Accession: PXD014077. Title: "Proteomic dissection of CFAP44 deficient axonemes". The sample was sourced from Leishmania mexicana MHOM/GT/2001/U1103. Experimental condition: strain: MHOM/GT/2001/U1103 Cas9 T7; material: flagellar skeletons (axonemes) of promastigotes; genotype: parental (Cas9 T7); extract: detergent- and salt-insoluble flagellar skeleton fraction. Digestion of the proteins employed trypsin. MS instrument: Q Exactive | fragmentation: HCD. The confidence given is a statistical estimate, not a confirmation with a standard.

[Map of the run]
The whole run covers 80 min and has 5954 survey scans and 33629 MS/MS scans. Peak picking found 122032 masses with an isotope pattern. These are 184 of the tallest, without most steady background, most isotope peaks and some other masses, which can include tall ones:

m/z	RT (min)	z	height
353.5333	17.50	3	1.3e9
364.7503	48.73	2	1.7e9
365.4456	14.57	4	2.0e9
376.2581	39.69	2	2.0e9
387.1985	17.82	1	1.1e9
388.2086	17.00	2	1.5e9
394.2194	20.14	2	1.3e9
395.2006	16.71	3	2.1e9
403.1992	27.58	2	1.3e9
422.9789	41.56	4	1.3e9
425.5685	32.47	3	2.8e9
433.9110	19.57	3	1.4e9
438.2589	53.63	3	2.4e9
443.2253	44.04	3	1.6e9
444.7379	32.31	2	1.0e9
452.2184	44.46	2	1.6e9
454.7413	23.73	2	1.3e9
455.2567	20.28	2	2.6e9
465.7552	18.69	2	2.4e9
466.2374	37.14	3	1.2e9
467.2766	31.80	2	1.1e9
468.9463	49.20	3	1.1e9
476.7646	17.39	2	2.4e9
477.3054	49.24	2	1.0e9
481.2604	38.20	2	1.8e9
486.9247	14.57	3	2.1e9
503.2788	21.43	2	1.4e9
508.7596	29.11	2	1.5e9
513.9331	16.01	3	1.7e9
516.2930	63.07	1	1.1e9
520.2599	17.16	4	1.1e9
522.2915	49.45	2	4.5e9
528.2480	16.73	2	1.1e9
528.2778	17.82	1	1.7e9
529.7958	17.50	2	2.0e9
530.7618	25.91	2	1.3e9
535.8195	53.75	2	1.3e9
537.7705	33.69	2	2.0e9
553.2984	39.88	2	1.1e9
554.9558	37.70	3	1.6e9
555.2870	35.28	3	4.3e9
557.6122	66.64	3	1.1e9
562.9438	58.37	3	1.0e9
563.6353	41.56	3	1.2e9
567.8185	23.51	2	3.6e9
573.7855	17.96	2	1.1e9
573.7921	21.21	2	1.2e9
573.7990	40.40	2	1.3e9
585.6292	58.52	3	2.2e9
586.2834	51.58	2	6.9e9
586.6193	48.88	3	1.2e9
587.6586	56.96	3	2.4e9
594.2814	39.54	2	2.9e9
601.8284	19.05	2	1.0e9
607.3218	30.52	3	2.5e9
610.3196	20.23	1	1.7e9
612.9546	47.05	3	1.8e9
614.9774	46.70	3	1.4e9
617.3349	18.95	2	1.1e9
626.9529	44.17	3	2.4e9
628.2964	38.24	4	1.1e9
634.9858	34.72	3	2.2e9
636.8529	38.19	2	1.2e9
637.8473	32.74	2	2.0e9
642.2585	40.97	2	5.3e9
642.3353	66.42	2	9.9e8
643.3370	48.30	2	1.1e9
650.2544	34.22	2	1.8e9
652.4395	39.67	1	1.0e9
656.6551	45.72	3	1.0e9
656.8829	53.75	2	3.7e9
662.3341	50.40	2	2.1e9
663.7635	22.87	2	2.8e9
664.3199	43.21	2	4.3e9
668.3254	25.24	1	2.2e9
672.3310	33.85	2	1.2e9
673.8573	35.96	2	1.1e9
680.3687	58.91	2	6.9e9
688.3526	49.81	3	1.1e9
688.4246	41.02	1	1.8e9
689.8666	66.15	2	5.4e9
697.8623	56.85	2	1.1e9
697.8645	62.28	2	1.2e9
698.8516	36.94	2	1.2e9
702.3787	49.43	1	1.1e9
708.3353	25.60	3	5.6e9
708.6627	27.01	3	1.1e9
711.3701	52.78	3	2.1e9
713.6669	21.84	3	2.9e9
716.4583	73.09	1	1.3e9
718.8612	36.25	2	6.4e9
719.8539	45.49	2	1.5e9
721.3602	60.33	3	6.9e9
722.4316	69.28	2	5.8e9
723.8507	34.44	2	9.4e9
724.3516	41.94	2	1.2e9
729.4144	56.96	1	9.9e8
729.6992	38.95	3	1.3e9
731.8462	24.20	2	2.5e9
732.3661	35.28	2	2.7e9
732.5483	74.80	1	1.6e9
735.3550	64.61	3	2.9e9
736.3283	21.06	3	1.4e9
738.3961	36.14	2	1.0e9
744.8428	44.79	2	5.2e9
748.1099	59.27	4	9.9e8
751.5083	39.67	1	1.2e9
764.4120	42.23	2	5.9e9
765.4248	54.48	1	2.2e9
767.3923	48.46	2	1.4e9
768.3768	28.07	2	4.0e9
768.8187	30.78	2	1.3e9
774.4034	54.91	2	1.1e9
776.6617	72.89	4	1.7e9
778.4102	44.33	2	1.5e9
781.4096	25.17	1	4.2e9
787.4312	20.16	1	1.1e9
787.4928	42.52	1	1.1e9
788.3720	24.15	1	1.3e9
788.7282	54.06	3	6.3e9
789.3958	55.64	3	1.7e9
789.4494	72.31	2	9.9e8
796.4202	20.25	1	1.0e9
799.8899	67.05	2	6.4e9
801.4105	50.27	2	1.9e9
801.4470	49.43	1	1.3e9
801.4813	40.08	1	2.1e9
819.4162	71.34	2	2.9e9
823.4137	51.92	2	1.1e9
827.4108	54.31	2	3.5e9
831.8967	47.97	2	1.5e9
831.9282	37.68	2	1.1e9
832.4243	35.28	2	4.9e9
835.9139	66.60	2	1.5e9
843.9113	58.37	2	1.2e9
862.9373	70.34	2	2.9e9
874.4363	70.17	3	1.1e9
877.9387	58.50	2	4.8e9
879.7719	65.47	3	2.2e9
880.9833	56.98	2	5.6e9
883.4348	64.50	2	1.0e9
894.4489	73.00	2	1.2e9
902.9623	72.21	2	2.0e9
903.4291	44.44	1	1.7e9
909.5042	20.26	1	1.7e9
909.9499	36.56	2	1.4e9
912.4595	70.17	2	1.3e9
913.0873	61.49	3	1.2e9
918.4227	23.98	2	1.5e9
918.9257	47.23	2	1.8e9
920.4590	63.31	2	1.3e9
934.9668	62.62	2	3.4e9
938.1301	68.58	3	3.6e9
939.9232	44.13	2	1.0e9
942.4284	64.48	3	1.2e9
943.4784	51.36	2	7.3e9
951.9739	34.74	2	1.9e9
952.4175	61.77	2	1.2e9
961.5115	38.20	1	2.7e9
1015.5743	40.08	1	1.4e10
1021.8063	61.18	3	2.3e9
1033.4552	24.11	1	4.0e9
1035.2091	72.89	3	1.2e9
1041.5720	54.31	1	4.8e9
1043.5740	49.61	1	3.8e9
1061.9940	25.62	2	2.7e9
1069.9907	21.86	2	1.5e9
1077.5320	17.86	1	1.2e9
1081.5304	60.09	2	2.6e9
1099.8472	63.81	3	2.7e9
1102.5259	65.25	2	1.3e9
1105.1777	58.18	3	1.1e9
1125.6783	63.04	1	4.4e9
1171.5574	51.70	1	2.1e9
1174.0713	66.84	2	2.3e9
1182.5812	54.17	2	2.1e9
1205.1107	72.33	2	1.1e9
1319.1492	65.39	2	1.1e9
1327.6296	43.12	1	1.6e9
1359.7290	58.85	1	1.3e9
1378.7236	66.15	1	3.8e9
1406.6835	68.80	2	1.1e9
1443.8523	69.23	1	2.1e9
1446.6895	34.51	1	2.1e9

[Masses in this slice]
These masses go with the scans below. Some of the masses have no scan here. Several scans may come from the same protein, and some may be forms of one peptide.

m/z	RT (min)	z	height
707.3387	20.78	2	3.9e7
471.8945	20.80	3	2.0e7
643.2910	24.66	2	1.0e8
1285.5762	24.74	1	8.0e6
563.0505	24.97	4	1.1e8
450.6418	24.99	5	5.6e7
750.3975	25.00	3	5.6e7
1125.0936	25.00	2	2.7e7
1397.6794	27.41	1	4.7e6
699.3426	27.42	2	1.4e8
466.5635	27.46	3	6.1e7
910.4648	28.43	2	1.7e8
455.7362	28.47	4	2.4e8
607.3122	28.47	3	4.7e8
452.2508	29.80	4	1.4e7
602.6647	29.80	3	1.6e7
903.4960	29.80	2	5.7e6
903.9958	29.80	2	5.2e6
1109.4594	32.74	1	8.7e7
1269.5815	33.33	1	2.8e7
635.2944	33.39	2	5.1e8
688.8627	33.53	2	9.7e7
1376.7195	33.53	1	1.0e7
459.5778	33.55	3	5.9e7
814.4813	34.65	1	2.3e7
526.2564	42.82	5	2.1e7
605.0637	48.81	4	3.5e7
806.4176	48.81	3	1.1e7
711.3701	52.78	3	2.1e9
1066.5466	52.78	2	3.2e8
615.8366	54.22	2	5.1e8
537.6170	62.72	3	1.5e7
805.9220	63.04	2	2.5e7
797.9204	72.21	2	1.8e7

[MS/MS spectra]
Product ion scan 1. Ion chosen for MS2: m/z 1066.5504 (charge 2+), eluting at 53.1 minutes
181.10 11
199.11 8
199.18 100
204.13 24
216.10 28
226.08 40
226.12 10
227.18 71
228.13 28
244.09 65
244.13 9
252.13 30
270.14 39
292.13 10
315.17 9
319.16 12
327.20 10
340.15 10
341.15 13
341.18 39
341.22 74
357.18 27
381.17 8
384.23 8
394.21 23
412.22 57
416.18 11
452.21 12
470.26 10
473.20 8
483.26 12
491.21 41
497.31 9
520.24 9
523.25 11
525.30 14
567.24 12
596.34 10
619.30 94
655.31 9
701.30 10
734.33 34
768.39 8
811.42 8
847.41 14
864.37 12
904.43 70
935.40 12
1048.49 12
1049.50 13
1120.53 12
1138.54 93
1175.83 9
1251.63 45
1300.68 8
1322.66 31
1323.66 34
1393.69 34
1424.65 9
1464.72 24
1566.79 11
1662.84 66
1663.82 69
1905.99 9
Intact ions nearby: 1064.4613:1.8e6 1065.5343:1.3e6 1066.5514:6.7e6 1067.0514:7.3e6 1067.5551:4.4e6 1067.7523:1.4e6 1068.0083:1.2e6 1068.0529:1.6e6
Suggested sequence: IINEPTAAAIAYGLDKGDDGK (confidence 99%)
Peak assignments:
181.10	internal PT-H2O
199.11	internal PT
199.18	a2
204.13	y2
216.10	internal NE-CO
226.08	internal NE-H2O
227.18	b2
228.13	internal IN
244.09	internal NE
244.13	internal DK
252.13	internal PTA-H2O
270.14	internal PTA
292.13	internal AYG
315.17	internal TAAA
319.16	y3
327.20	internal AAAI
341.15	internal NEP
341.18	internal PTAA
341.22	b3
357.18	internal INE
412.22	internal PTAAA
416.18	y4-H2O
470.26	b4
473.20	y5-H2O
491.21	y5
525.30	internal PTAAAI
619.30	y6
734.33	y7
847.41	y8
904.43	y9
1120.53	y11-H2O
1138.54	y11
1251.63	y12
1322.66	y13
1323.66	y13 13C
1393.69	y14
1464.72	y15
1662.84	y17

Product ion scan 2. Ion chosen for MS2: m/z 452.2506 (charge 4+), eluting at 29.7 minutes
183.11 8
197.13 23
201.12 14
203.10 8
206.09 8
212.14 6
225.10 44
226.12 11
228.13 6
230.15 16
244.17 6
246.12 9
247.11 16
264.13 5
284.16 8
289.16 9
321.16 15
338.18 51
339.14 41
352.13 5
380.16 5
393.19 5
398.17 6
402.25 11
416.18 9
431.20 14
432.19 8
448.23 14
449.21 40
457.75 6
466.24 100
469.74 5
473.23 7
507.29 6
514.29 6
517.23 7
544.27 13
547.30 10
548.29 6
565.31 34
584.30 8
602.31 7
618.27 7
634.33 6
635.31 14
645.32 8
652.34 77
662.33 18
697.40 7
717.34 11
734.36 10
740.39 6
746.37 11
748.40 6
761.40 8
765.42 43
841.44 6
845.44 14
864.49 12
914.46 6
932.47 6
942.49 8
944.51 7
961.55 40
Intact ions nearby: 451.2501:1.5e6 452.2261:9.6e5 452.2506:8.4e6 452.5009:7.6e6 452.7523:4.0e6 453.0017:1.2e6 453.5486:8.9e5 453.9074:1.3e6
Suggested sequence: VTTKGDDKPVISVQYR (confidence 99%)
Peak assignments:
183.11	b2-H2O
197.13	internal PV
201.12	b2
203.10	internal TT
212.14	internal TK-H2O
228.13	internal VQ
230.15	internal TK
284.16	b3-H2O
338.18	y2
416.18	internal KGDD
448.23	y3-H2O
449.21	y3-NH3
466.24	y3
547.30	y4-H2O
565.31	y4
584.30	b6-H2O
602.31	b6
634.33	y5-H2O
635.31	y5-NH3
652.34	y5
717.34	b7
748.40	y6-NH3
765.42	y6
845.44	b8
864.49	y7
942.49	b9
961.55	y8

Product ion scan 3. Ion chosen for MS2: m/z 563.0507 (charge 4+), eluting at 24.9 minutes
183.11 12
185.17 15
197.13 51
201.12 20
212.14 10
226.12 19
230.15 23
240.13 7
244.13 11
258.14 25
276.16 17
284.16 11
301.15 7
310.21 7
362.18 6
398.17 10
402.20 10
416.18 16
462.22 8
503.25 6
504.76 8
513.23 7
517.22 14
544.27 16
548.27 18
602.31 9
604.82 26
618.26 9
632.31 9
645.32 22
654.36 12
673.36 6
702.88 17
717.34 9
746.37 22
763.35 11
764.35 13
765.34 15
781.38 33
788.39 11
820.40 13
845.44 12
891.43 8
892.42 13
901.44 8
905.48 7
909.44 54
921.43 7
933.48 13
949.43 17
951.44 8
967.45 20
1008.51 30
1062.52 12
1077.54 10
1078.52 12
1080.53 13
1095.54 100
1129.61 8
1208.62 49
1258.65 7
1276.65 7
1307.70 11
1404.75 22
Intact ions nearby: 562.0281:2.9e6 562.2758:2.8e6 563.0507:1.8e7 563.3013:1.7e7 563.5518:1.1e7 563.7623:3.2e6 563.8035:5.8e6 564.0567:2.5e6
Against scan 2, this peptide measures about 443.20 Da heavier. Recurring here: that scan's b2, b6, b7 and b8. Shifted by that mass: scan 2's y2 to 781.38 (y6 here), y3 to 909.44 (y7 here), y4 to 1008.51 (y8 here), y5 to 1095.54 (y9 here), y6 to 1208.62 (y10 here).
Suggested sequence: VTTKGDDKPVISVQYRGEEK (confidence 99%)
Peak assignments:
183.11	b2-H2O
197.13	internal PV
201.12	b2
212.14	internal TK-H2O
230.15	internal TK
244.13	internal DK
258.14	y2-H2O
276.16	y2
284.16	b3-H2O
301.15	y5-NH3++
310.21	internal PVI
402.20	internal TKGD
416.18	internal KGDD
462.22	y4
504.76	y8++
548.27	y9++
602.31	b6
604.82	y10++
654.36	y11++
702.88	y12++
717.34	b7
764.35	y6-NH3
781.38	y6
845.44	b8
891.43	y7-H2O
892.42	y7-NH3
909.44	y7
1008.51	y8
1077.54	y9-H2O
1078.52	y9-NH3
1095.54	y9
1208.62	y10
1307.70	y11
1404.75	y12

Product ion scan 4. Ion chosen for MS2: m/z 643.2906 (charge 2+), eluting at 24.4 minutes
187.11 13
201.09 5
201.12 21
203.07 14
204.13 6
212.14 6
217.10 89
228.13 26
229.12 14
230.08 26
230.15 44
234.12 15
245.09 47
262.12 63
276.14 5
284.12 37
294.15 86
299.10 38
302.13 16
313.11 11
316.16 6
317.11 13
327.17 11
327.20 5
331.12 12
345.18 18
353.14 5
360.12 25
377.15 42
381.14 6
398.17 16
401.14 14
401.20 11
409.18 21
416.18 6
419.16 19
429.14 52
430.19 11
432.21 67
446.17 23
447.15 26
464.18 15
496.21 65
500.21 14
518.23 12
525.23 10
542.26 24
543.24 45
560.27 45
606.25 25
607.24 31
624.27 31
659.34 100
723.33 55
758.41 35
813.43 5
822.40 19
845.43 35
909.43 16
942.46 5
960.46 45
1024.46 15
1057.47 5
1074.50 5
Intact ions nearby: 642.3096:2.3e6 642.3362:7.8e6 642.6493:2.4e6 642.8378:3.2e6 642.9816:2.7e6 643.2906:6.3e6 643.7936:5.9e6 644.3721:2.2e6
Suggested sequence: FNDSVVQSDM[Oxidation]K (confidence 99%)
Peak assignments:
230.15	y2-CH4SO
234.12	a2
245.09	b2-NH3
262.12	b2
276.14	y2-H2O
284.12	internal DSV-H2O
294.15	y2
299.10	internal NDS-H2O
302.13	internal DSV
313.11	internal QSD-H2O
317.11	internal NDS
327.20	internal VVQ
331.12	internal QSD
345.18	y3-CH4SO
360.12	b3-NH3
377.15	b3
401.20	internal DSVV
409.18	y3
416.18	internal NDSV
430.19	internal VQSD
432.21	y4-CH4SO
446.17	b4-H2O
447.15	b4-NH3
464.18	b4
496.21	y4
560.27	y5-CH4SO
606.25	y5-H2O
607.24	y5-NH3
624.27	y5
659.34	y6-CH4SO
723.33	y6
758.41	y7-CH4SO
822.40	y7
845.43	y8-CH4SO
909.43	y8
960.46	y9-CH4SO
1024.46	y9

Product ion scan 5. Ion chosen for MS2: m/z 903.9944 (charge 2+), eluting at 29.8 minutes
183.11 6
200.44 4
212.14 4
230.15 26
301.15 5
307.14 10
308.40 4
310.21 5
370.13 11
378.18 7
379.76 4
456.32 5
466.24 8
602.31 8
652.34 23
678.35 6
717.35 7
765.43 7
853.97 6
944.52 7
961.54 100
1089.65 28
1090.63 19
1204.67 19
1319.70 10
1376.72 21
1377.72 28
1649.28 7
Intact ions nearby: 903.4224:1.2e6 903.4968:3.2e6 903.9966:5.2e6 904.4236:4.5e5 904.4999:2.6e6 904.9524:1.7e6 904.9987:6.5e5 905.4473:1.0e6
Suggested sequence: VTTKGDDKPVISVQYR at M+1 (confidence 99%)
Peak assignments:
183.11	b2-H2O
212.14	internal TK-H2O
230.15	internal TK
301.15	internal KGD
310.21	internal PVI
466.24	y3
602.31	b6
652.34	y5
717.35	b7
765.43	y6
853.97	y15++
944.52	y8-NH3
961.54	y8
1089.65	y9
1204.67	y10
1319.70	y11
1376.72	y12
1377.72	y12 13C

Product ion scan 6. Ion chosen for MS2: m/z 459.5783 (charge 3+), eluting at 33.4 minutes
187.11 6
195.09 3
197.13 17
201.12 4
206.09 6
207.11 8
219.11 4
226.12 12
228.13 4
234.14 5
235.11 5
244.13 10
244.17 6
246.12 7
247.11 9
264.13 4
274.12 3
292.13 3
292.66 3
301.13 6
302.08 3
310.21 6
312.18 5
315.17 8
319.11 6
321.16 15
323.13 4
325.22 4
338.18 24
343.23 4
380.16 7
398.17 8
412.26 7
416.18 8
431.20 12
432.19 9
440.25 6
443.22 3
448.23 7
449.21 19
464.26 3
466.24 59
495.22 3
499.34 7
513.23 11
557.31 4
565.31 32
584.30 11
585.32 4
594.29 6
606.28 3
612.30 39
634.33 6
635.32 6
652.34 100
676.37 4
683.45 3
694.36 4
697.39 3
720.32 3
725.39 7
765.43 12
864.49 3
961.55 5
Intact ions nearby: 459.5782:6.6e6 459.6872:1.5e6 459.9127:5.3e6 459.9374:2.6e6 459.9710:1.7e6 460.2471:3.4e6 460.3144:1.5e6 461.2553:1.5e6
Against scan 2, the neutral mass is about 429.26 Da lighter. The peaks in common include that scan's y2, y3, y4, y5, y6, y7 and y8. Shifted by that mass: that scan's b8 to 416.18 (b4 here), b9 to 513.23 (b5 here).
Suggested sequence: GDDKPVISVQYR (confidence 99%)
Peak assignments:
187.11	internal SV
197.13	internal PV
201.12	internal IS
228.13	internal VQ
244.13	internal DK
264.13	internal QY-CO
292.13	internal QY
310.21	internal PVI
315.17	internal SVQ
321.16	y2-NH3
325.22	internal KPV
338.18	y2
398.17	b4-H2O
416.18	b4
440.25	internal DKPV
448.23	y3-H2O
449.21	y3-NH3
466.24	y3
495.22	b5-H2O
513.23	b5
565.31	y4
584.30	a6
594.29	b6-H2O
612.30	b6
634.33	y5-H2O
635.32	y5-NH3
652.34	y5
697.39	a7
725.39	b7
765.43	y6
864.49	y7
961.55	y8

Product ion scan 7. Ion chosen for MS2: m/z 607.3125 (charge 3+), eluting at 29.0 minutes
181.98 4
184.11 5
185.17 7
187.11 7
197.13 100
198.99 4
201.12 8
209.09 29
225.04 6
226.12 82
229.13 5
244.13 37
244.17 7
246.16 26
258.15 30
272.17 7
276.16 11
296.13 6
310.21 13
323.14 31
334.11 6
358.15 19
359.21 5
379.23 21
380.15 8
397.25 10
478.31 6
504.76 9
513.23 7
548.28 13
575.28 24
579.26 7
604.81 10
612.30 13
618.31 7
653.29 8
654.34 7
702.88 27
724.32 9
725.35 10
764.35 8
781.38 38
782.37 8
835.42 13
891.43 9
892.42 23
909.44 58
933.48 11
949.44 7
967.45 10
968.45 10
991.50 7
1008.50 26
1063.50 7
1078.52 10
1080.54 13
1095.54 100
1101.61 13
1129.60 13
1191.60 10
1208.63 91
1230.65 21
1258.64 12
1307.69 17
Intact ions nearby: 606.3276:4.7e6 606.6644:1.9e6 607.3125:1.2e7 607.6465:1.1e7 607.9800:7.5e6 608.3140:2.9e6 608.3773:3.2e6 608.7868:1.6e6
Compared with scan 3, this peptide measures about 429.26 Da lighter. Shared peaks include scan 3's y8++, y9, y9++, y10, y10++, y11, y11++ and y12++.
Suggested sequence: GDDKPVISVQYRGEEK (confidence 99%)
Peak assignments:
187.11	internal SV
197.13	internal PV
201.12	internal IS
244.13	internal DK
258.15	y2-H2O
276.16	y2
310.21	internal PVI
397.25	internal PVIS
504.76	y8++
513.23	b5
548.28	y9++
604.81	y10++
612.30	b6
618.31	y5
654.34	y11++
702.88	y12++
764.35	y6-NH3
781.38	y6
891.43	y7-H2O
892.42	y7-NH3
909.44	y7
991.50	y8-NH3
1008.50	y8
1078.52	y9-NH3
1095.54	y9
1191.60	y10-NH3
1208.63	y10
1307.69	y11

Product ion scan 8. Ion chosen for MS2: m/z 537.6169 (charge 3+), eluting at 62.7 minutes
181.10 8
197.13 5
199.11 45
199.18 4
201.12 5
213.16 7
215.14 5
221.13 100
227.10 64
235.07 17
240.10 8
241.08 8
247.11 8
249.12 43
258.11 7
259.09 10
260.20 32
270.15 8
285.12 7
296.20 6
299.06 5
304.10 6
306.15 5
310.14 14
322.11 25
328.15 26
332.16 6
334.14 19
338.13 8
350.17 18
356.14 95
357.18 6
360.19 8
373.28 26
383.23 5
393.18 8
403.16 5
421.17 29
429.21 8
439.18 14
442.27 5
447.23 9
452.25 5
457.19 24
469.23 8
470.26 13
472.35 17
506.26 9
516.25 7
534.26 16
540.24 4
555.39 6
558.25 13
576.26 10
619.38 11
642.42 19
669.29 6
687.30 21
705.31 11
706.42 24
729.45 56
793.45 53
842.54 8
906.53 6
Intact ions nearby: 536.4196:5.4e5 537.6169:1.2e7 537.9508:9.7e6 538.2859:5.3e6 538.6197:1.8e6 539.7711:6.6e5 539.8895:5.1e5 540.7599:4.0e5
Suggested sequence: TFTPEEISSM[Oxidation]VLLK (confidence 99%)
Peak assignments:
221.13	a2
249.12	b2
260.20	y2
304.10	internal SSM[Oxidation]-H2O
310.14	internal TPE-H2O
322.11	internal SSM[Oxidation]
328.15	internal TPE
332.16	b3-H2O
334.14	internal SM[Oxidation]V
338.13	internal PEE-H2O
350.17	b3
356.14	internal PEE
360.19	internal M[Oxidation]VL
373.28	y3
421.17	internal SSM[Oxidation]V
447.23	b4
457.19	internal TPEE
469.23	internal PEEI
472.35	y4
558.25	b5-H2O
576.26	b5
619.38	y5
642.42	y6-CH4SO
687.30	b6-H2O
705.31	b6
706.42	y6
729.45	y7-CH4SO
793.45	y7
842.54	y8-CH4SO
906.53	y8

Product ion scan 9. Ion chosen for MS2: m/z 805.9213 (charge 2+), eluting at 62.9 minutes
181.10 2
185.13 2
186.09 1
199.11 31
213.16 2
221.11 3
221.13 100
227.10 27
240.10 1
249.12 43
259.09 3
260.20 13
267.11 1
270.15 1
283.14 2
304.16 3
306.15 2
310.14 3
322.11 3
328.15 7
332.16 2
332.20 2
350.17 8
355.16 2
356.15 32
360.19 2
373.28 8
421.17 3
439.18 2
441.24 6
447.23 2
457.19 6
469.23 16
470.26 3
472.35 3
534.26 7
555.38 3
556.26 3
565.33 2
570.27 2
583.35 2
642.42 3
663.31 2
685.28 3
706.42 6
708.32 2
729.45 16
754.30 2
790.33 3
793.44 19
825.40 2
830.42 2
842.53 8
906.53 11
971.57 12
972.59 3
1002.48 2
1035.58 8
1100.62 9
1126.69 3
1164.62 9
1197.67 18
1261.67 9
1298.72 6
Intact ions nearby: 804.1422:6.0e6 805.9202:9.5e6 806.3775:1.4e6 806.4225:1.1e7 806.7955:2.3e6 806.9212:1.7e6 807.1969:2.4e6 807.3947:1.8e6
Same neutral mass as scan 8, at another charge and at about the same time. The peaks in common include scan 8's b3, b4, y2, y3, y4, y6, y7 and y8.
Suggested sequence: TFTPEEISSM[Oxidation]VLLK (confidence 99%)
Peak assignments:
181.10	internal TP-H2O
199.11	internal TP
213.16	internal VL
221.13	a2
227.10	internal PE
249.12	b2
259.09	internal EE
260.20	y2
310.14	internal TPE-H2O
322.11	internal SSM[Oxidation]
328.15	internal TPE
332.16	b3-H2O
350.17	b3
356.15	internal PEE
360.19	internal M[Oxidation]VL
373.28	y3
421.17	internal SSM[Oxidation]V
447.23	b4
457.19	internal TPEE
469.23	internal PEEI
472.35	y4
555.38	y5-CH4SO
556.26	internal PEEIS
642.42	y6-CH4SO
706.42	y6
729.45	y7-CH4SO
793.44	y7
842.53	y8-CH4SO
906.53	y8
971.57	y9-CH4SO
1035.58	y9
1100.62	y10-CH4SO
1164.62	y10
1197.67	y11-CH4SO
1261.67	y11
1298.72	y12-CH4SO

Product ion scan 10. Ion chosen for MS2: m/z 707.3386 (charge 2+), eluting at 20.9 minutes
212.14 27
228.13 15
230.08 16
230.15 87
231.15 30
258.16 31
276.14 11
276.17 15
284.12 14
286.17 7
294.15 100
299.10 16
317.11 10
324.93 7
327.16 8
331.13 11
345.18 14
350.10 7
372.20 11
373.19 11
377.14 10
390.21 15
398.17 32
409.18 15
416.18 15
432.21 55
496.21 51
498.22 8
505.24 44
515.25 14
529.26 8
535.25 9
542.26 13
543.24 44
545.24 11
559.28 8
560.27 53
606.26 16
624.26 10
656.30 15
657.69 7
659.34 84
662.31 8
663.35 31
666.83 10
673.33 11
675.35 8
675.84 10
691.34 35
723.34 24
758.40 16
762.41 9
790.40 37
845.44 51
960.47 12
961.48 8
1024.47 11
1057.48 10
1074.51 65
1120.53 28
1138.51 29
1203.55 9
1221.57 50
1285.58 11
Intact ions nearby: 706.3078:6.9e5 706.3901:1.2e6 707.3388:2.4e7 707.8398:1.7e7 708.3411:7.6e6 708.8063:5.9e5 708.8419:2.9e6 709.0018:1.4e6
Compared with scan 4, the neutral mass is about 128.10 Da heavier. Recurring here: scan 4's y2, y3, y4, y5, y6 and y9. Shifted by that mass: scan 4's b2 to 390.21 (b3 here), b3 to 505.24 (b4 here).
Suggested sequence: KFNDSVVQSDM[Oxidation]K (confidence 99%)
Peak assignments:
230.15	y2-CH4SO
258.16	b2-H2O
276.14	y2-H2O
276.17	b2
286.17	internal SVV
294.15	y2
299.10	internal NDS-H2O
317.11	internal NDS
331.13	internal QSD
350.10	internal SDM[Oxidation]
372.20	b3-H2O
373.19	b3-NH3
377.14	internal FND
390.21	b3
409.18	y3
416.18	internal NDSV
432.21	y4-CH4SO
496.21	y4
505.24	b4
560.27	y5-CH4SO
606.26	y5-H2O
624.26	y5
659.34	y6-CH4SO
663.35	a6
673.33	b6-H2O
691.34	b6
723.34	y6
762.41	a7
790.40	b7
845.44	y8-CH4SO
960.47	y9-CH4SO
1024.47	y9
1074.51	y10-CH4SO
1120.53	b10
1138.51	y10
1221.57	y11-CH4SO
1285.58	y11

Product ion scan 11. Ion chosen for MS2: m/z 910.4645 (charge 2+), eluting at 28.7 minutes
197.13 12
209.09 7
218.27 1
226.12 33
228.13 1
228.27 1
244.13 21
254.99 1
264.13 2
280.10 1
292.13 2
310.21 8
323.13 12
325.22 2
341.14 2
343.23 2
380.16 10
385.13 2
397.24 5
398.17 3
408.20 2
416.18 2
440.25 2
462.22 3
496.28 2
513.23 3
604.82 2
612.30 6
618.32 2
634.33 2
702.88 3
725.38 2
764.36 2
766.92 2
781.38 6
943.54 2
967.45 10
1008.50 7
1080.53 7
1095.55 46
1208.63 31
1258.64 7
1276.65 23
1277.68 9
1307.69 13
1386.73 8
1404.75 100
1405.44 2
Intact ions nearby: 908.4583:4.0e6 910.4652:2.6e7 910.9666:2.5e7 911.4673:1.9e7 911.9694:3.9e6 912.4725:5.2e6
Same neutral mass as scan 7, at another charge and at about the same time. The peaks in common include that scan's y5, y6, y8, y9, y10, y10++, y11 and y12++.
Suggested sequence: GDDKPVISVQYRGEEK (confidence 99%)
Peak assignments:
197.13	internal PV
228.13	internal VQ
244.13	internal DK
264.13	internal QY-CO
292.13	internal QY
310.21	internal PVI
325.22	internal KPV
397.24	internal PVIS
398.17	b4-H2O
416.18	b4
440.25	internal DKPV
462.22	y4
513.23	b5
604.82	y10++
612.30	b6
618.32	y5
702.88	y12++
725.38	b7
764.36	y6-NH3
766.92	y13++
781.38	y6
1008.50	y8
1095.55	y9
1208.63	y10
1307.69	y11
1386.73	y12-H2O
1404.75	y12

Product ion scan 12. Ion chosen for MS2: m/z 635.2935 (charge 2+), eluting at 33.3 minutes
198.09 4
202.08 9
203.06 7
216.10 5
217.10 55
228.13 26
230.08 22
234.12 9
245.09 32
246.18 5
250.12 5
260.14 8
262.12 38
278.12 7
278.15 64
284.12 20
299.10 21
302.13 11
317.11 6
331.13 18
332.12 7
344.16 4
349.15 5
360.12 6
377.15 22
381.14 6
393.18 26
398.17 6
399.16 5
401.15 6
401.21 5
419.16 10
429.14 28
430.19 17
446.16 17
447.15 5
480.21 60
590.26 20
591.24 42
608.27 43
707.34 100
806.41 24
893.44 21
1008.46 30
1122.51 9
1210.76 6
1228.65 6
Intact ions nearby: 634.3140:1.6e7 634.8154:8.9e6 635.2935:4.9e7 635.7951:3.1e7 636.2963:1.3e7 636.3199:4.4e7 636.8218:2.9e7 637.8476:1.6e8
Against scan 4, the neutral mass is about 15.99 Da lighter. Recurring here: that scan's b2 and b3. Shifted by that mass: scan 4's y2 to 278.15, y3 to 393.18, y4 to 480.21, y5 to 608.27, y6 to 707.34.
Suggested sequence: FNDSVVQSDMK (confidence 99%)
Peak assignments:
198.09	internal QS-H2O
202.08	internal ND-CO
203.06	internal DS
216.10	internal QS
228.13	internal VQ
230.08	internal ND
234.12	a2
245.09	b2-NH3
260.14	y2-H2O
262.12	b2
278.15	y2
284.12	internal DSV-H2O
299.10	internal NDS-H2O
302.13	internal DSV
317.11	internal NDS
331.13	internal QSD
349.15	a3
360.12	b3-NH3
377.15	b3
393.18	y3
401.21	internal DSVV
430.19	internal VQSD
446.16	b4-H2O
447.15	b4-NH3
480.21	y4
590.26	y5-H2O
591.24	y5-NH3
608.27	y5
707.34	y6
806.41	y7
893.44	y8
1008.46	y9
1122.51	y10

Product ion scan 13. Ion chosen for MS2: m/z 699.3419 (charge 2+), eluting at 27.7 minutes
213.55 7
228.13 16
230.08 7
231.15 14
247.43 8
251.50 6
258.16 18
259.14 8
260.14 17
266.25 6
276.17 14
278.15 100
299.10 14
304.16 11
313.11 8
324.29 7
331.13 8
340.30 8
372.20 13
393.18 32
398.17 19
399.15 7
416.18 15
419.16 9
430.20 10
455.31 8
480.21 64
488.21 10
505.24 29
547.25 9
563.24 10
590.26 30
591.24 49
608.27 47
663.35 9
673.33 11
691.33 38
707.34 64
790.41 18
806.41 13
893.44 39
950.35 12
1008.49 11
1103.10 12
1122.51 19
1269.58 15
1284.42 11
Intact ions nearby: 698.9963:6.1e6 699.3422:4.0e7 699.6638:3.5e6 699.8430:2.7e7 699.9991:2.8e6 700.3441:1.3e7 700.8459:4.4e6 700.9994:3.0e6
Relative to scan 10, the neutral mass is about 15.99 Da lighter. The peaks in common include that scan's b2, b4, b6 and b7. Moved by the same mass: scan 10's y2 to 278.15, y3 to 393.18, y4 to 480.21, y5 to 608.27, y6 to 707.34.
Suggested sequence: KFNDSVVQSDMK (confidence 99%)
Peak assignments:
228.13	internal VQ
230.08	internal ND
258.16	b2-H2O
259.14	b2-NH3
260.14	y2-H2O
276.17	b2
278.15	y2
313.11	internal QSD-H2O
331.13	internal QSD
372.20	b3-H2O
393.18	y3
416.18	internal NDSV
430.20	internal VQSD
480.21	y4
488.21	b4-NH3
505.24	b4
590.26	y5-H2O
591.24	y5-NH3
608.27	y5
673.33	b6-H2O
691.33	b6
707.34	y6
790.41	b7
806.41	y7
893.44	y8
1122.51	y10
1269.58	y11

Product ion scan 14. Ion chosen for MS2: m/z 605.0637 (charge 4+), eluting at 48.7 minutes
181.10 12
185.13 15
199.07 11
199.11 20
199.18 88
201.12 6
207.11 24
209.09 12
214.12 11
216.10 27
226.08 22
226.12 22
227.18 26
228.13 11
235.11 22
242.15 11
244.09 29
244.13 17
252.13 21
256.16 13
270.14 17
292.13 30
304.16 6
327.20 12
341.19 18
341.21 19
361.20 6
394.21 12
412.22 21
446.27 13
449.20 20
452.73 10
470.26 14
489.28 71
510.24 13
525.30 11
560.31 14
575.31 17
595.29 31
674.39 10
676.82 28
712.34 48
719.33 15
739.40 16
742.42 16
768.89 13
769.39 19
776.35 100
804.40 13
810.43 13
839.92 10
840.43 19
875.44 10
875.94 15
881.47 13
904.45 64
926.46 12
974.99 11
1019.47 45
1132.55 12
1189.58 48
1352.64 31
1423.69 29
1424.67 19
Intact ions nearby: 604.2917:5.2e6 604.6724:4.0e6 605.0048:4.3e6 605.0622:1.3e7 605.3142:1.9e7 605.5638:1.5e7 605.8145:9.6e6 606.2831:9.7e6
Against scan 1, this peptide measures about 285.14 Da heavier. The peaks in common include that scan's b2, b3 and b4. Moved by the same mass: scan 1's y2 to 489.28 (y4 here), y5 to 776.35 (y7 here), y6 to 904.45 (y8 here), y7 to 1019.47 (y9 here), y8 to 1132.55 (y10 here).
Suggested sequence: IINEPTAAAIAYGLDKGDDGKER (confidence 99%)
Peak assignments:
181.10	internal PT-H2O
185.13	internal AI
199.11	internal PT
199.18	a2
207.11	internal AY-CO
214.12	internal AAA
216.10	internal NE-CO
226.08	internal NE-H2O
227.18	b2
228.13	internal IN
235.11	internal AY
244.09	internal NE
244.13	internal DK
252.13	internal PTA-H2O
256.16	internal AAI
270.14	internal PTA
292.13	internal AYG
304.16	y2
327.20	internal AAAI
341.21	b3
412.22	internal PTAAA
449.20	internal YGLD
452.73	y8++
470.26	b4
489.28	y4
510.24	y9++
525.30	internal PTAAAI
595.29	y11++
676.82	y12++
712.34	y13++
719.33	y6
739.40	b7
768.89	y14++
769.39	y14++ 13C
776.35	y7
804.40	y15++
810.43	b8
839.92	y16++
840.43	y16++ 13C
875.44	y17++
875.94	y17++ 13C
881.47	b9
904.45	y8
1019.47	y9
1132.55	y10
1189.58	y11
1352.64	y12
1423.69	y13

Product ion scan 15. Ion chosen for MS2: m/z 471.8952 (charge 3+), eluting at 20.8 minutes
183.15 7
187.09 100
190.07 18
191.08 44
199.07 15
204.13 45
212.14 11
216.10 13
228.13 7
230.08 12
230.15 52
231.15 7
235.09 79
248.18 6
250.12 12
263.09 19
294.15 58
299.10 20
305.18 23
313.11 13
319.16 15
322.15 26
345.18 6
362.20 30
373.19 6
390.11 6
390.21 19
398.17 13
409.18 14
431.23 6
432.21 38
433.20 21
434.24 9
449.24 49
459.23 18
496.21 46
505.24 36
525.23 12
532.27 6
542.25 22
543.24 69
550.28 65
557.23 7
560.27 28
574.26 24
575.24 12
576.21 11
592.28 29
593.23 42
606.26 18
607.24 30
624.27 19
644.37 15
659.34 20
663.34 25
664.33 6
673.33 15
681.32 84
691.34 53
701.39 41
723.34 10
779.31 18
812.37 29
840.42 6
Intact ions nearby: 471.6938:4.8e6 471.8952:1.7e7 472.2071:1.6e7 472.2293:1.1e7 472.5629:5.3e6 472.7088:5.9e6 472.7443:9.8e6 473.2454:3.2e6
The same neutral mass as scan 10, in a different charge state and at about the same time. Recurring here: that scan's b3, b4, b6, y2, y3, y4, y5 and y6.
Suggested sequence: KFNDSVVQSDM[Oxidation]K (confidence 99%)
Peak assignments:
230.15	y2-CH4SO
248.18	a2
294.15	y2
345.18	y3-CH4SO
373.19	b3-NH3
390.21	b3
409.18	y3
432.21	y4-CH4SO
496.21	y4
505.24	b4
560.27	y5-CH4SO
574.26	b5-H2O
575.24	b5-NH3
592.28	b5
606.26	y5-H2O
607.24	y5-NH3
624.27	y5
659.34	y6-CH4SO
673.33	b6-H2O
691.34	b6
723.34	y6
Likely co-fragmented peptide: MMMTSGTGK (2+), giving y2 204.13, b2 263.09, y3 305.18, y4 362.20, y5 449.24, y6 550.28, y7 681.32, y8 812.37

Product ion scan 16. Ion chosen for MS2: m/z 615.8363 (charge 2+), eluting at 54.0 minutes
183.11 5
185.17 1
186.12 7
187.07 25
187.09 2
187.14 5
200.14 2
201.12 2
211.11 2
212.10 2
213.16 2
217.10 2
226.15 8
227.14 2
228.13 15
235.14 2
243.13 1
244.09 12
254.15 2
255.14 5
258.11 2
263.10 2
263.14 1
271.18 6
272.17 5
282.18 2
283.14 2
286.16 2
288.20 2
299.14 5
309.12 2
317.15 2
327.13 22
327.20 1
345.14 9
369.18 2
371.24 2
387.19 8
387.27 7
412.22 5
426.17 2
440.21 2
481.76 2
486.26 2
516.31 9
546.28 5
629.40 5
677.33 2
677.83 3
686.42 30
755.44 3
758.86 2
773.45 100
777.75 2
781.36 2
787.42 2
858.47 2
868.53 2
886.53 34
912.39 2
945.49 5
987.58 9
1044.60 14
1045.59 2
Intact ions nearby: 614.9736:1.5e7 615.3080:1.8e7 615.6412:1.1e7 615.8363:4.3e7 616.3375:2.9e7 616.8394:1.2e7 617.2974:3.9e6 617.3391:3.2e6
Suggested sequence: DAGTISGLEVLR (confidence 99%)
Peak assignments:
183.11	internal IS-H2O
185.17	internal VL-CO
187.07	b2
201.12	internal IS
213.16	internal VL
243.13	internal LE
244.09	b3
271.18	y2-NH3
288.20	y2
317.15	a4
327.13	b4-H2O
345.14	b4
387.19	internal SGLE
387.27	y3
440.21	b5-H2O
516.31	y4
629.40	y5
686.42	y6
755.44	y7-H2O
773.45	y7
868.53	y8-H2O
886.53	y8
987.58	y9
1044.60	y10

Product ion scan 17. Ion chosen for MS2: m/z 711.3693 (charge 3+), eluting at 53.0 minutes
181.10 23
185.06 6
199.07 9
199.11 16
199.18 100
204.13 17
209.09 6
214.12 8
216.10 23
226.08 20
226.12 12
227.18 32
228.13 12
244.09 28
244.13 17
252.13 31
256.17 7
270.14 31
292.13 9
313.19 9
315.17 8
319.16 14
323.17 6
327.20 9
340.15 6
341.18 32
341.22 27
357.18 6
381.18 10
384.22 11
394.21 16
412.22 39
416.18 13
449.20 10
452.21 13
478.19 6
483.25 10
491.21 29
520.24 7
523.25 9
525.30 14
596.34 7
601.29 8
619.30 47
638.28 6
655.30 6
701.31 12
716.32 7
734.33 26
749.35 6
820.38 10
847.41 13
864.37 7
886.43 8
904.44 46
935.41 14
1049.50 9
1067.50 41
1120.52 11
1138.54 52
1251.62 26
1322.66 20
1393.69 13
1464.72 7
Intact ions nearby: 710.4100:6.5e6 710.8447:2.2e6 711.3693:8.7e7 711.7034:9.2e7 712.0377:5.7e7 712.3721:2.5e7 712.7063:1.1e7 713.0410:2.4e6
The same neutral mass as scan 1, in a different charge state and at about the same time. Shared peaks include that scan's y7, y8, y9, y11, y12, y13, y14 and y15.
Suggested sequence: IINEPTAAAIAYGLDKGDDGK (confidence 99%)
Peak assignments:
181.10	internal PT-H2O
199.11	internal PT
199.18	a2
204.13	y2
214.12	internal AAA
216.10	internal NE-CO
226.08	internal NE-H2O
227.18	b2
228.13	internal IN
244.09	internal NE
244.13	internal DK
252.13	internal PTA-H2O
256.17	internal AAI
270.14	internal PTA
292.13	internal AYG
315.17	internal TAAA
319.16	y3
327.20	internal AAAI
341.18	internal PTAA
341.22	b3
357.18	internal INE
412.22	internal PTAAA
416.18	y4-H2O
449.20	internal YGLD
491.21	y5
525.30	internal PTAAAI
601.29	y6-H2O
619.30	y6
716.32	y7-H2O
734.33	y7
847.41	y8
886.43	y9-H2O
904.44	y9
1049.50	y10-H2O
1067.50	y10
1120.52	y11-H2O
1138.54	y11
1251.62	y12
1322.66	y13
1393.69	y14
1464.72	y15

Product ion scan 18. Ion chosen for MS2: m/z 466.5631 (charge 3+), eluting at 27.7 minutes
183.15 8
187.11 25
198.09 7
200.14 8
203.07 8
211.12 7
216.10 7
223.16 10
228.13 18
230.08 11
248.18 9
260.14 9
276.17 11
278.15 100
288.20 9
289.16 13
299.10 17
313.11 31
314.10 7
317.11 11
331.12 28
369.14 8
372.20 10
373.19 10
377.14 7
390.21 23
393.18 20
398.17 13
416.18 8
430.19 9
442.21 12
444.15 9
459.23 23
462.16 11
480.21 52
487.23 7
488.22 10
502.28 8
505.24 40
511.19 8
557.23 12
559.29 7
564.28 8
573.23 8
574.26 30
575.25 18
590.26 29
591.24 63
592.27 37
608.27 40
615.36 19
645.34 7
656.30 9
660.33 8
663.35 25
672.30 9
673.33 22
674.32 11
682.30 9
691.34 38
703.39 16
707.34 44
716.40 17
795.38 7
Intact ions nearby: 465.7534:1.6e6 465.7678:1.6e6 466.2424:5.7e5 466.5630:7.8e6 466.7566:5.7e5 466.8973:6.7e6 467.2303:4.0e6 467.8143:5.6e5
Same neutral mass as scan 13, at another charge and at about the same time. Recurring here: scan 13's b2, b4, b6, y2, y3, y4, y5 and y6.
Suggested sequence: KFNDSVVQSDMK (confidence 99%)
Peak assignments:
187.11	internal SV
198.09	internal QS-H2O
200.14	internal VQ-CO
203.07	internal DS
216.10	internal QS
228.13	internal VQ
230.08	internal ND
248.18	a2
260.14	y2-H2O
276.17	b2
278.15	y2
299.10	internal NDS-H2O
313.11	internal QSD-H2O
317.11	internal NDS
331.12	internal QSD
372.20	b3-H2O
373.19	b3-NH3
377.14	internal FND
390.21	b3
393.18	y3
416.18	internal NDSV
430.19	internal VQSD
480.21	y4
487.23	b4-H2O
488.22	b4-NH3
505.24	b4
564.28	a5
574.26	b5-H2O
575.25	b5-NH3
590.26	y5-H2O
591.24	y5-NH3
592.27	b5
608.27	y5
663.35	a6
673.33	b6-H2O
691.34	b6
707.34	y6

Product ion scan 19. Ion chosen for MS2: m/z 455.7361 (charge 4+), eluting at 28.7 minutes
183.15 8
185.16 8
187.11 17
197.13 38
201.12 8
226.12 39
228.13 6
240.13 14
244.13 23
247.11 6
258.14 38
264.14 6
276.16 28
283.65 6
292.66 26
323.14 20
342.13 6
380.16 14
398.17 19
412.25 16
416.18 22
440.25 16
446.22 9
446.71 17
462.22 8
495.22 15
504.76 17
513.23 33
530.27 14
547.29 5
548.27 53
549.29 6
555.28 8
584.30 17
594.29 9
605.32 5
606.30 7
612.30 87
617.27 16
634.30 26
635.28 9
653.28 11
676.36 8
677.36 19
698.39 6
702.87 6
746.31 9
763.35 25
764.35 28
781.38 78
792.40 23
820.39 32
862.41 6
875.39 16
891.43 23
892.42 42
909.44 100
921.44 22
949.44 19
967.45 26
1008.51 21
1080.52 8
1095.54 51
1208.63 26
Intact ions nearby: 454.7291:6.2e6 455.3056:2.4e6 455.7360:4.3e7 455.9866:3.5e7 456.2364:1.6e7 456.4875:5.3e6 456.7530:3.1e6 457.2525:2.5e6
Same neutral mass as scan 7, in a different charge state and at about the same time. Recurring here: scan 7's y6, y7, y8, y8++, y9, y9++, y10 and y12++.
Suggested sequence: GDDKPVISVQYRGEEK (confidence 99%)
Peak assignments:
187.11	internal SV
197.13	internal PV
201.12	internal IS
228.13	internal VQ
244.13	internal DK
258.14	y2-H2O
276.16	y2
398.17	b4-H2O
416.18	b4
440.25	internal DKPV
446.22	y7-H2O++
446.71	y7-NH3++
462.22	y4
495.22	b5-H2O
504.76	y8++
513.23	b5
548.27	y9++
584.30	a6
594.29	b6-H2O
612.30	b6
702.87	y12++
764.35	y6-NH3
781.38	y6
891.43	y7-H2O
892.42	y7-NH3
909.44	y7
1008.51	y8
1095.54	y9
1208.63	y10

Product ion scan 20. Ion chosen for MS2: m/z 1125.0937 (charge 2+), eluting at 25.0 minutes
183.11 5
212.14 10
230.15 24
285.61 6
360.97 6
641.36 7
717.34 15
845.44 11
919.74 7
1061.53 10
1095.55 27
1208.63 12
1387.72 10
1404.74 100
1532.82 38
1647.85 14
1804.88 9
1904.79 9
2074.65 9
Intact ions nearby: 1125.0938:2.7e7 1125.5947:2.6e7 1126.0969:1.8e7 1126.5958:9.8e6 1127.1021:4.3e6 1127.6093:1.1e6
Same neutral mass as scan 3, at another charge and at about the same time. Shared peaks include that scan's b7, b8, y9, y10 and y12.
Suggested sequence: VTTKGDDKPVISVQYRGEEK (confidence 90%)
Peak assignments:
183.11	b2-H2O
212.14	internal TK-H2O
230.15	internal TK
717.34	b7
845.44	b8
1095.55	y9
1208.63	y10
1387.72	y12-NH3
1404.74	y12
1532.82	y13
1647.85	y14

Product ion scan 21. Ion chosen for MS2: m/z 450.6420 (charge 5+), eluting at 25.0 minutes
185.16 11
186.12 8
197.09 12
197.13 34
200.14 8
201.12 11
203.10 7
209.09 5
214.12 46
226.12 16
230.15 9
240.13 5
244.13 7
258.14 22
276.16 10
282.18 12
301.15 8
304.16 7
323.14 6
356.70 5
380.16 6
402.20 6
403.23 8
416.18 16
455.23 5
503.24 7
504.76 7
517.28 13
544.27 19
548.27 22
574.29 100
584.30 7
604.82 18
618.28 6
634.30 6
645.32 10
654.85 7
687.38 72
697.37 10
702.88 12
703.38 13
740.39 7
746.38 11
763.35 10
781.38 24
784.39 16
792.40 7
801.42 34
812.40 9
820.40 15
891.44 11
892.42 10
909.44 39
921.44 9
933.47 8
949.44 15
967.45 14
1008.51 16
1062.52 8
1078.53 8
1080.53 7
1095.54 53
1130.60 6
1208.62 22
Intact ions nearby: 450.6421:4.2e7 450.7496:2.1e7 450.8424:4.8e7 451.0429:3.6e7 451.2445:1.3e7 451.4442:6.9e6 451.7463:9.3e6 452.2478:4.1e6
The same neutral mass as scan 3, in a different charge state and at about the same time. Recurring here: that scan's y7, y8, y8++, y9, y9++, y10, y10++ and y12++.
Suggested sequence: VTTKGDDKPVISVQYRGEEK (confidence 90%)
Peak assignments:
201.12	b2
203.10	y3++
258.14	y2-H2O
276.16	y2
301.15	y5-NH3++
402.20	internal TKGD
416.18	internal KGDD
455.23	y7++
504.76	y8++
548.27	y9++
584.30	b6-H2O
604.82	y10++
702.88	y12++
703.38	y12++ 13C
781.38	y6
891.44	y7-H2O
892.42	y7-NH3
909.44	y7
1008.51	y8
1095.54	y9
1208.62	y10
Likely co-fragmented peptide: VNIGNVER (2+), giving b2 214.12, y2 304.16, y3 403.23, y5 574.29, y6 687.38, y7 801.42

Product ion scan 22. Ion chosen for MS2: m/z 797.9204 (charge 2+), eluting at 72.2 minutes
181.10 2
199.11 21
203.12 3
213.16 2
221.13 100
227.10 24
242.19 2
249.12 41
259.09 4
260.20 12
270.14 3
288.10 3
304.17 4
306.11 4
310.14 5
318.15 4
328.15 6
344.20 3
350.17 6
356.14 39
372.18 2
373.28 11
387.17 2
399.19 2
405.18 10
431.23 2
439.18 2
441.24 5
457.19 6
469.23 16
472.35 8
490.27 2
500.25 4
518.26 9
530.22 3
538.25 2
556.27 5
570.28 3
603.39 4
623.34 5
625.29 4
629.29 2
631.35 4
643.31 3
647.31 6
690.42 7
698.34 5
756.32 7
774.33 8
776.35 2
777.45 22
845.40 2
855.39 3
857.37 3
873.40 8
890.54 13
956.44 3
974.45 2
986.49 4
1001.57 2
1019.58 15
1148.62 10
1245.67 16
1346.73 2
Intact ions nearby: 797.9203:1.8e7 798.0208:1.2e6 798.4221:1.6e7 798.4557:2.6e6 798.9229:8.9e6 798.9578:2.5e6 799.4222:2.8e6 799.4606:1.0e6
Compared with scan 9, this peptide measures about 16.00 Da lighter. Shared peaks include scan 9's b2, b3, y2, y3 and y4. Shifted by that mass: that scan's y6 to 690.42, y7 to 777.45, y8 to 890.54, y9 to 1019.58, y10 to 1148.62.
Suggested sequence: TFTPEEISSMVLLK (confidence 99%)
Peak assignments:
181.10	internal TP-H2O
199.11	internal TP
213.16	internal VL
221.13	a2
227.10	internal PE
242.19	y2-H2O
249.12	b2
259.09	internal EE
260.20	y2
288.10	internal SSM-H2O
306.11	internal SSM
310.14	internal TPE-H2O
318.15	internal SMV
328.15	internal TPE
344.20	internal MVL
350.17	b3
356.14	internal PEE
372.18	internal EEI
373.28	y3
405.18	internal SSMV
431.23	internal SMVL
457.19	internal TPEE
469.23	internal PEEI
472.35	y4
603.39	y5
623.34	y11++
690.42	y6
777.45	y7
890.54	y8
974.45	b9-H2O
1001.57	y9-H2O
1019.58	y9
1148.62	y10
1245.67	y11
1346.73	y12

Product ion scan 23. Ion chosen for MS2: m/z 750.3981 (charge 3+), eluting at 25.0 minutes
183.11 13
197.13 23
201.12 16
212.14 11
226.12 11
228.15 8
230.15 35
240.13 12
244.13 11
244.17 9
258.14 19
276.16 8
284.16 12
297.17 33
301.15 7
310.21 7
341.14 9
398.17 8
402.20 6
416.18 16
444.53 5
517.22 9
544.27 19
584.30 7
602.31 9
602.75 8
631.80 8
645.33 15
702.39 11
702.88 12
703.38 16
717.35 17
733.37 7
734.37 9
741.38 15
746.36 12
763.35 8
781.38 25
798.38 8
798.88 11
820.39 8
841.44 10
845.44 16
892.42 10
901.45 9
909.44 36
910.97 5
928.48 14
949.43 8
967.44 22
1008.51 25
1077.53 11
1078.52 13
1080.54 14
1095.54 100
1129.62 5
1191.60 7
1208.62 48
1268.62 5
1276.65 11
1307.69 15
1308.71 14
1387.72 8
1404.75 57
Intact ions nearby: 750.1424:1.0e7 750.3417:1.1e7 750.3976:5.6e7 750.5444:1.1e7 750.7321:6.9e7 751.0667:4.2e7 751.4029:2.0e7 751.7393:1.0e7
Same neutral mass as scan 20, at another charge and at about the same time. Recurring here: scan 20's b7, b8, y9, y10 and y12.
Suggested sequence: VTTKGDDKPVISVQYRGEEK (confidence 99%)
Peak assignments:
183.11	b2-H2O
197.13	internal PV
201.12	b2
212.14	internal TK-H2O
230.15	internal TK
244.13	internal DK
258.14	y2-H2O
276.16	y2
284.16	b3-H2O
301.15	y5-NH3++
310.21	internal PVI
402.20	internal TKGD
416.18	internal KGDD
584.30	b6-H2O
602.31	b6
702.88	y12++
703.38	y12++ 13C
717.35	b7
781.38	y6
845.44	b8
892.42	y7-NH3
901.45	y16-H2O++
909.44	y7
1008.51	y8
1077.53	y9-H2O
1078.52	y9-NH3
1095.54	y9
1191.60	y10-NH3
1208.62	y10
1307.69	y11
1387.72	y12-NH3
1404.75	y12

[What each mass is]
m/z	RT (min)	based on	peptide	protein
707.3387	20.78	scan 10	KFNDSVVQSDM[Oxidation]K	Heat shock 70 kDa protein (E9B099)
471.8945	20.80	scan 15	KFNDSVVQSDM[Oxidation]K	Heat shock 70 kDa protein (E9B099)
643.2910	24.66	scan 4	FNDSVVQSDM[Oxidation]K	Heat shock 70 kDa protein (E9B099)
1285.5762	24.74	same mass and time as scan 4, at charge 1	FNDSVVQSDM[Oxidation]K	Heat shock 70 kDa protein (E9B099)
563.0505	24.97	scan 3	VTTKGDDKPVISVQYRGEEK	Heat shock 70 kDa protein (E9B099)
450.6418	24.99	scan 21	VTTKGDDKPVISVQYRGEEK	Heat shock 70 kDa protein (E9B099)
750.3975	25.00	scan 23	VTTKGDDKPVISVQYRGEEK	Heat shock 70 kDa protein (E9B099)
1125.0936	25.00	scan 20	VTTKGDDKPVISVQYRGEEK	Heat shock 70 kDa protein (E9B099)
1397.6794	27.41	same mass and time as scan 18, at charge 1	KFNDSVVQSDMK	Heat shock 70 kDa protein (E9B099)
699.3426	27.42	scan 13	KFNDSVVQSDMK	Heat shock 70 kDa protein (E9B099)
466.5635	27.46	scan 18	KFNDSVVQSDMK	Heat shock 70 kDa protein (E9B099)
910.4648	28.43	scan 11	GDDKPVISVQYRGEEK	Heat shock 70 kDa protein (E9B099)
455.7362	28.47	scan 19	GDDKPVISVQYRGEEK	Heat shock 70 kDa protein (E9B099)
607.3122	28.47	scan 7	GDDKPVISVQYRGEEK	Heat shock 70 kDa protein (E9B099)
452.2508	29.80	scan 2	VTTKGDDKPVISVQYR	Heat shock 70 kDa protein (E9B099)
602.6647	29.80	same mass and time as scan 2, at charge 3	VTTKGDDKPVISVQYR	Heat shock 70 kDa protein (E9B099)
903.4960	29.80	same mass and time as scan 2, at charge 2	VTTKGDDKPVISVQYR	Heat shock 70 kDa protein (E9B099)
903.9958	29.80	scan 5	VTTKGDDKPVISVQYR at M+1	Heat shock 70 kDa protein (E9B099)
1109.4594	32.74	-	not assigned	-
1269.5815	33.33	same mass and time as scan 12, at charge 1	FNDSVVQSDMK	Heat shock 70 kDa protein (E9B099)
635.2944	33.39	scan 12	FNDSVVQSDMK	Heat shock 70 kDa protein (E9B099)
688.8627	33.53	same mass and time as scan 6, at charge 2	GDDKPVISVQYR	Heat shock 70 kDa protein (E9B099)
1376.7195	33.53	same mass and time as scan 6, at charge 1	GDDKPVISVQYR	Heat shock 70 kDa protein (E9B099)
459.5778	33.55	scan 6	GDDKPVISVQYR	Heat shock 70 kDa protein (E9B099)
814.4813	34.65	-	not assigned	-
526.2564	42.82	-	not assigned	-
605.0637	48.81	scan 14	IINEPTAAAIAYGLDKGDDGKER	Heat shock 70 kDa protein (E9B099)
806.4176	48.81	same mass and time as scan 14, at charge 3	IINEPTAAAIAYGLDKGDDGKER	Heat shock 70 kDa protein (E9B099)
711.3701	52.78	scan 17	IINEPTAAAIAYGLDKGDDGK	Heat shock 70 kDa protein (E9B099)
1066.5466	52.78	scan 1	IINEPTAAAIAYGLDKGDDGK	Heat shock 70 kDa protein (E9B099)
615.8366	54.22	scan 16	DAGTISGLEVLR	Heat shock 70 kDa protein (E9B099)
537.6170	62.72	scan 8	TFTPEEISSM[Oxidation]VLLK	Heat shock 70 kDa protein (E9B099)
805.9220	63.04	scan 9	TFTPEEISSM[Oxidation]VLLK	Heat shock 70 kDa protein (E9B099)
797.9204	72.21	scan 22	TFTPEEISSMVLLK	Heat shock 70 kDa protein (E9B099)

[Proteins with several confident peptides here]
- Scans 1, 2, 3, 4, 5, 6, 7, 8, 9, 10, 11, 12, 13, 14, 15, 16, 17, 18, 19, 20, 21, 22 and 23: 10 peptides of Heat shock 70 kDa protein (LMXM_28_2770, E9B099). These scans cover residues 77-88, 94-127 and 161-195 of its 654 residues.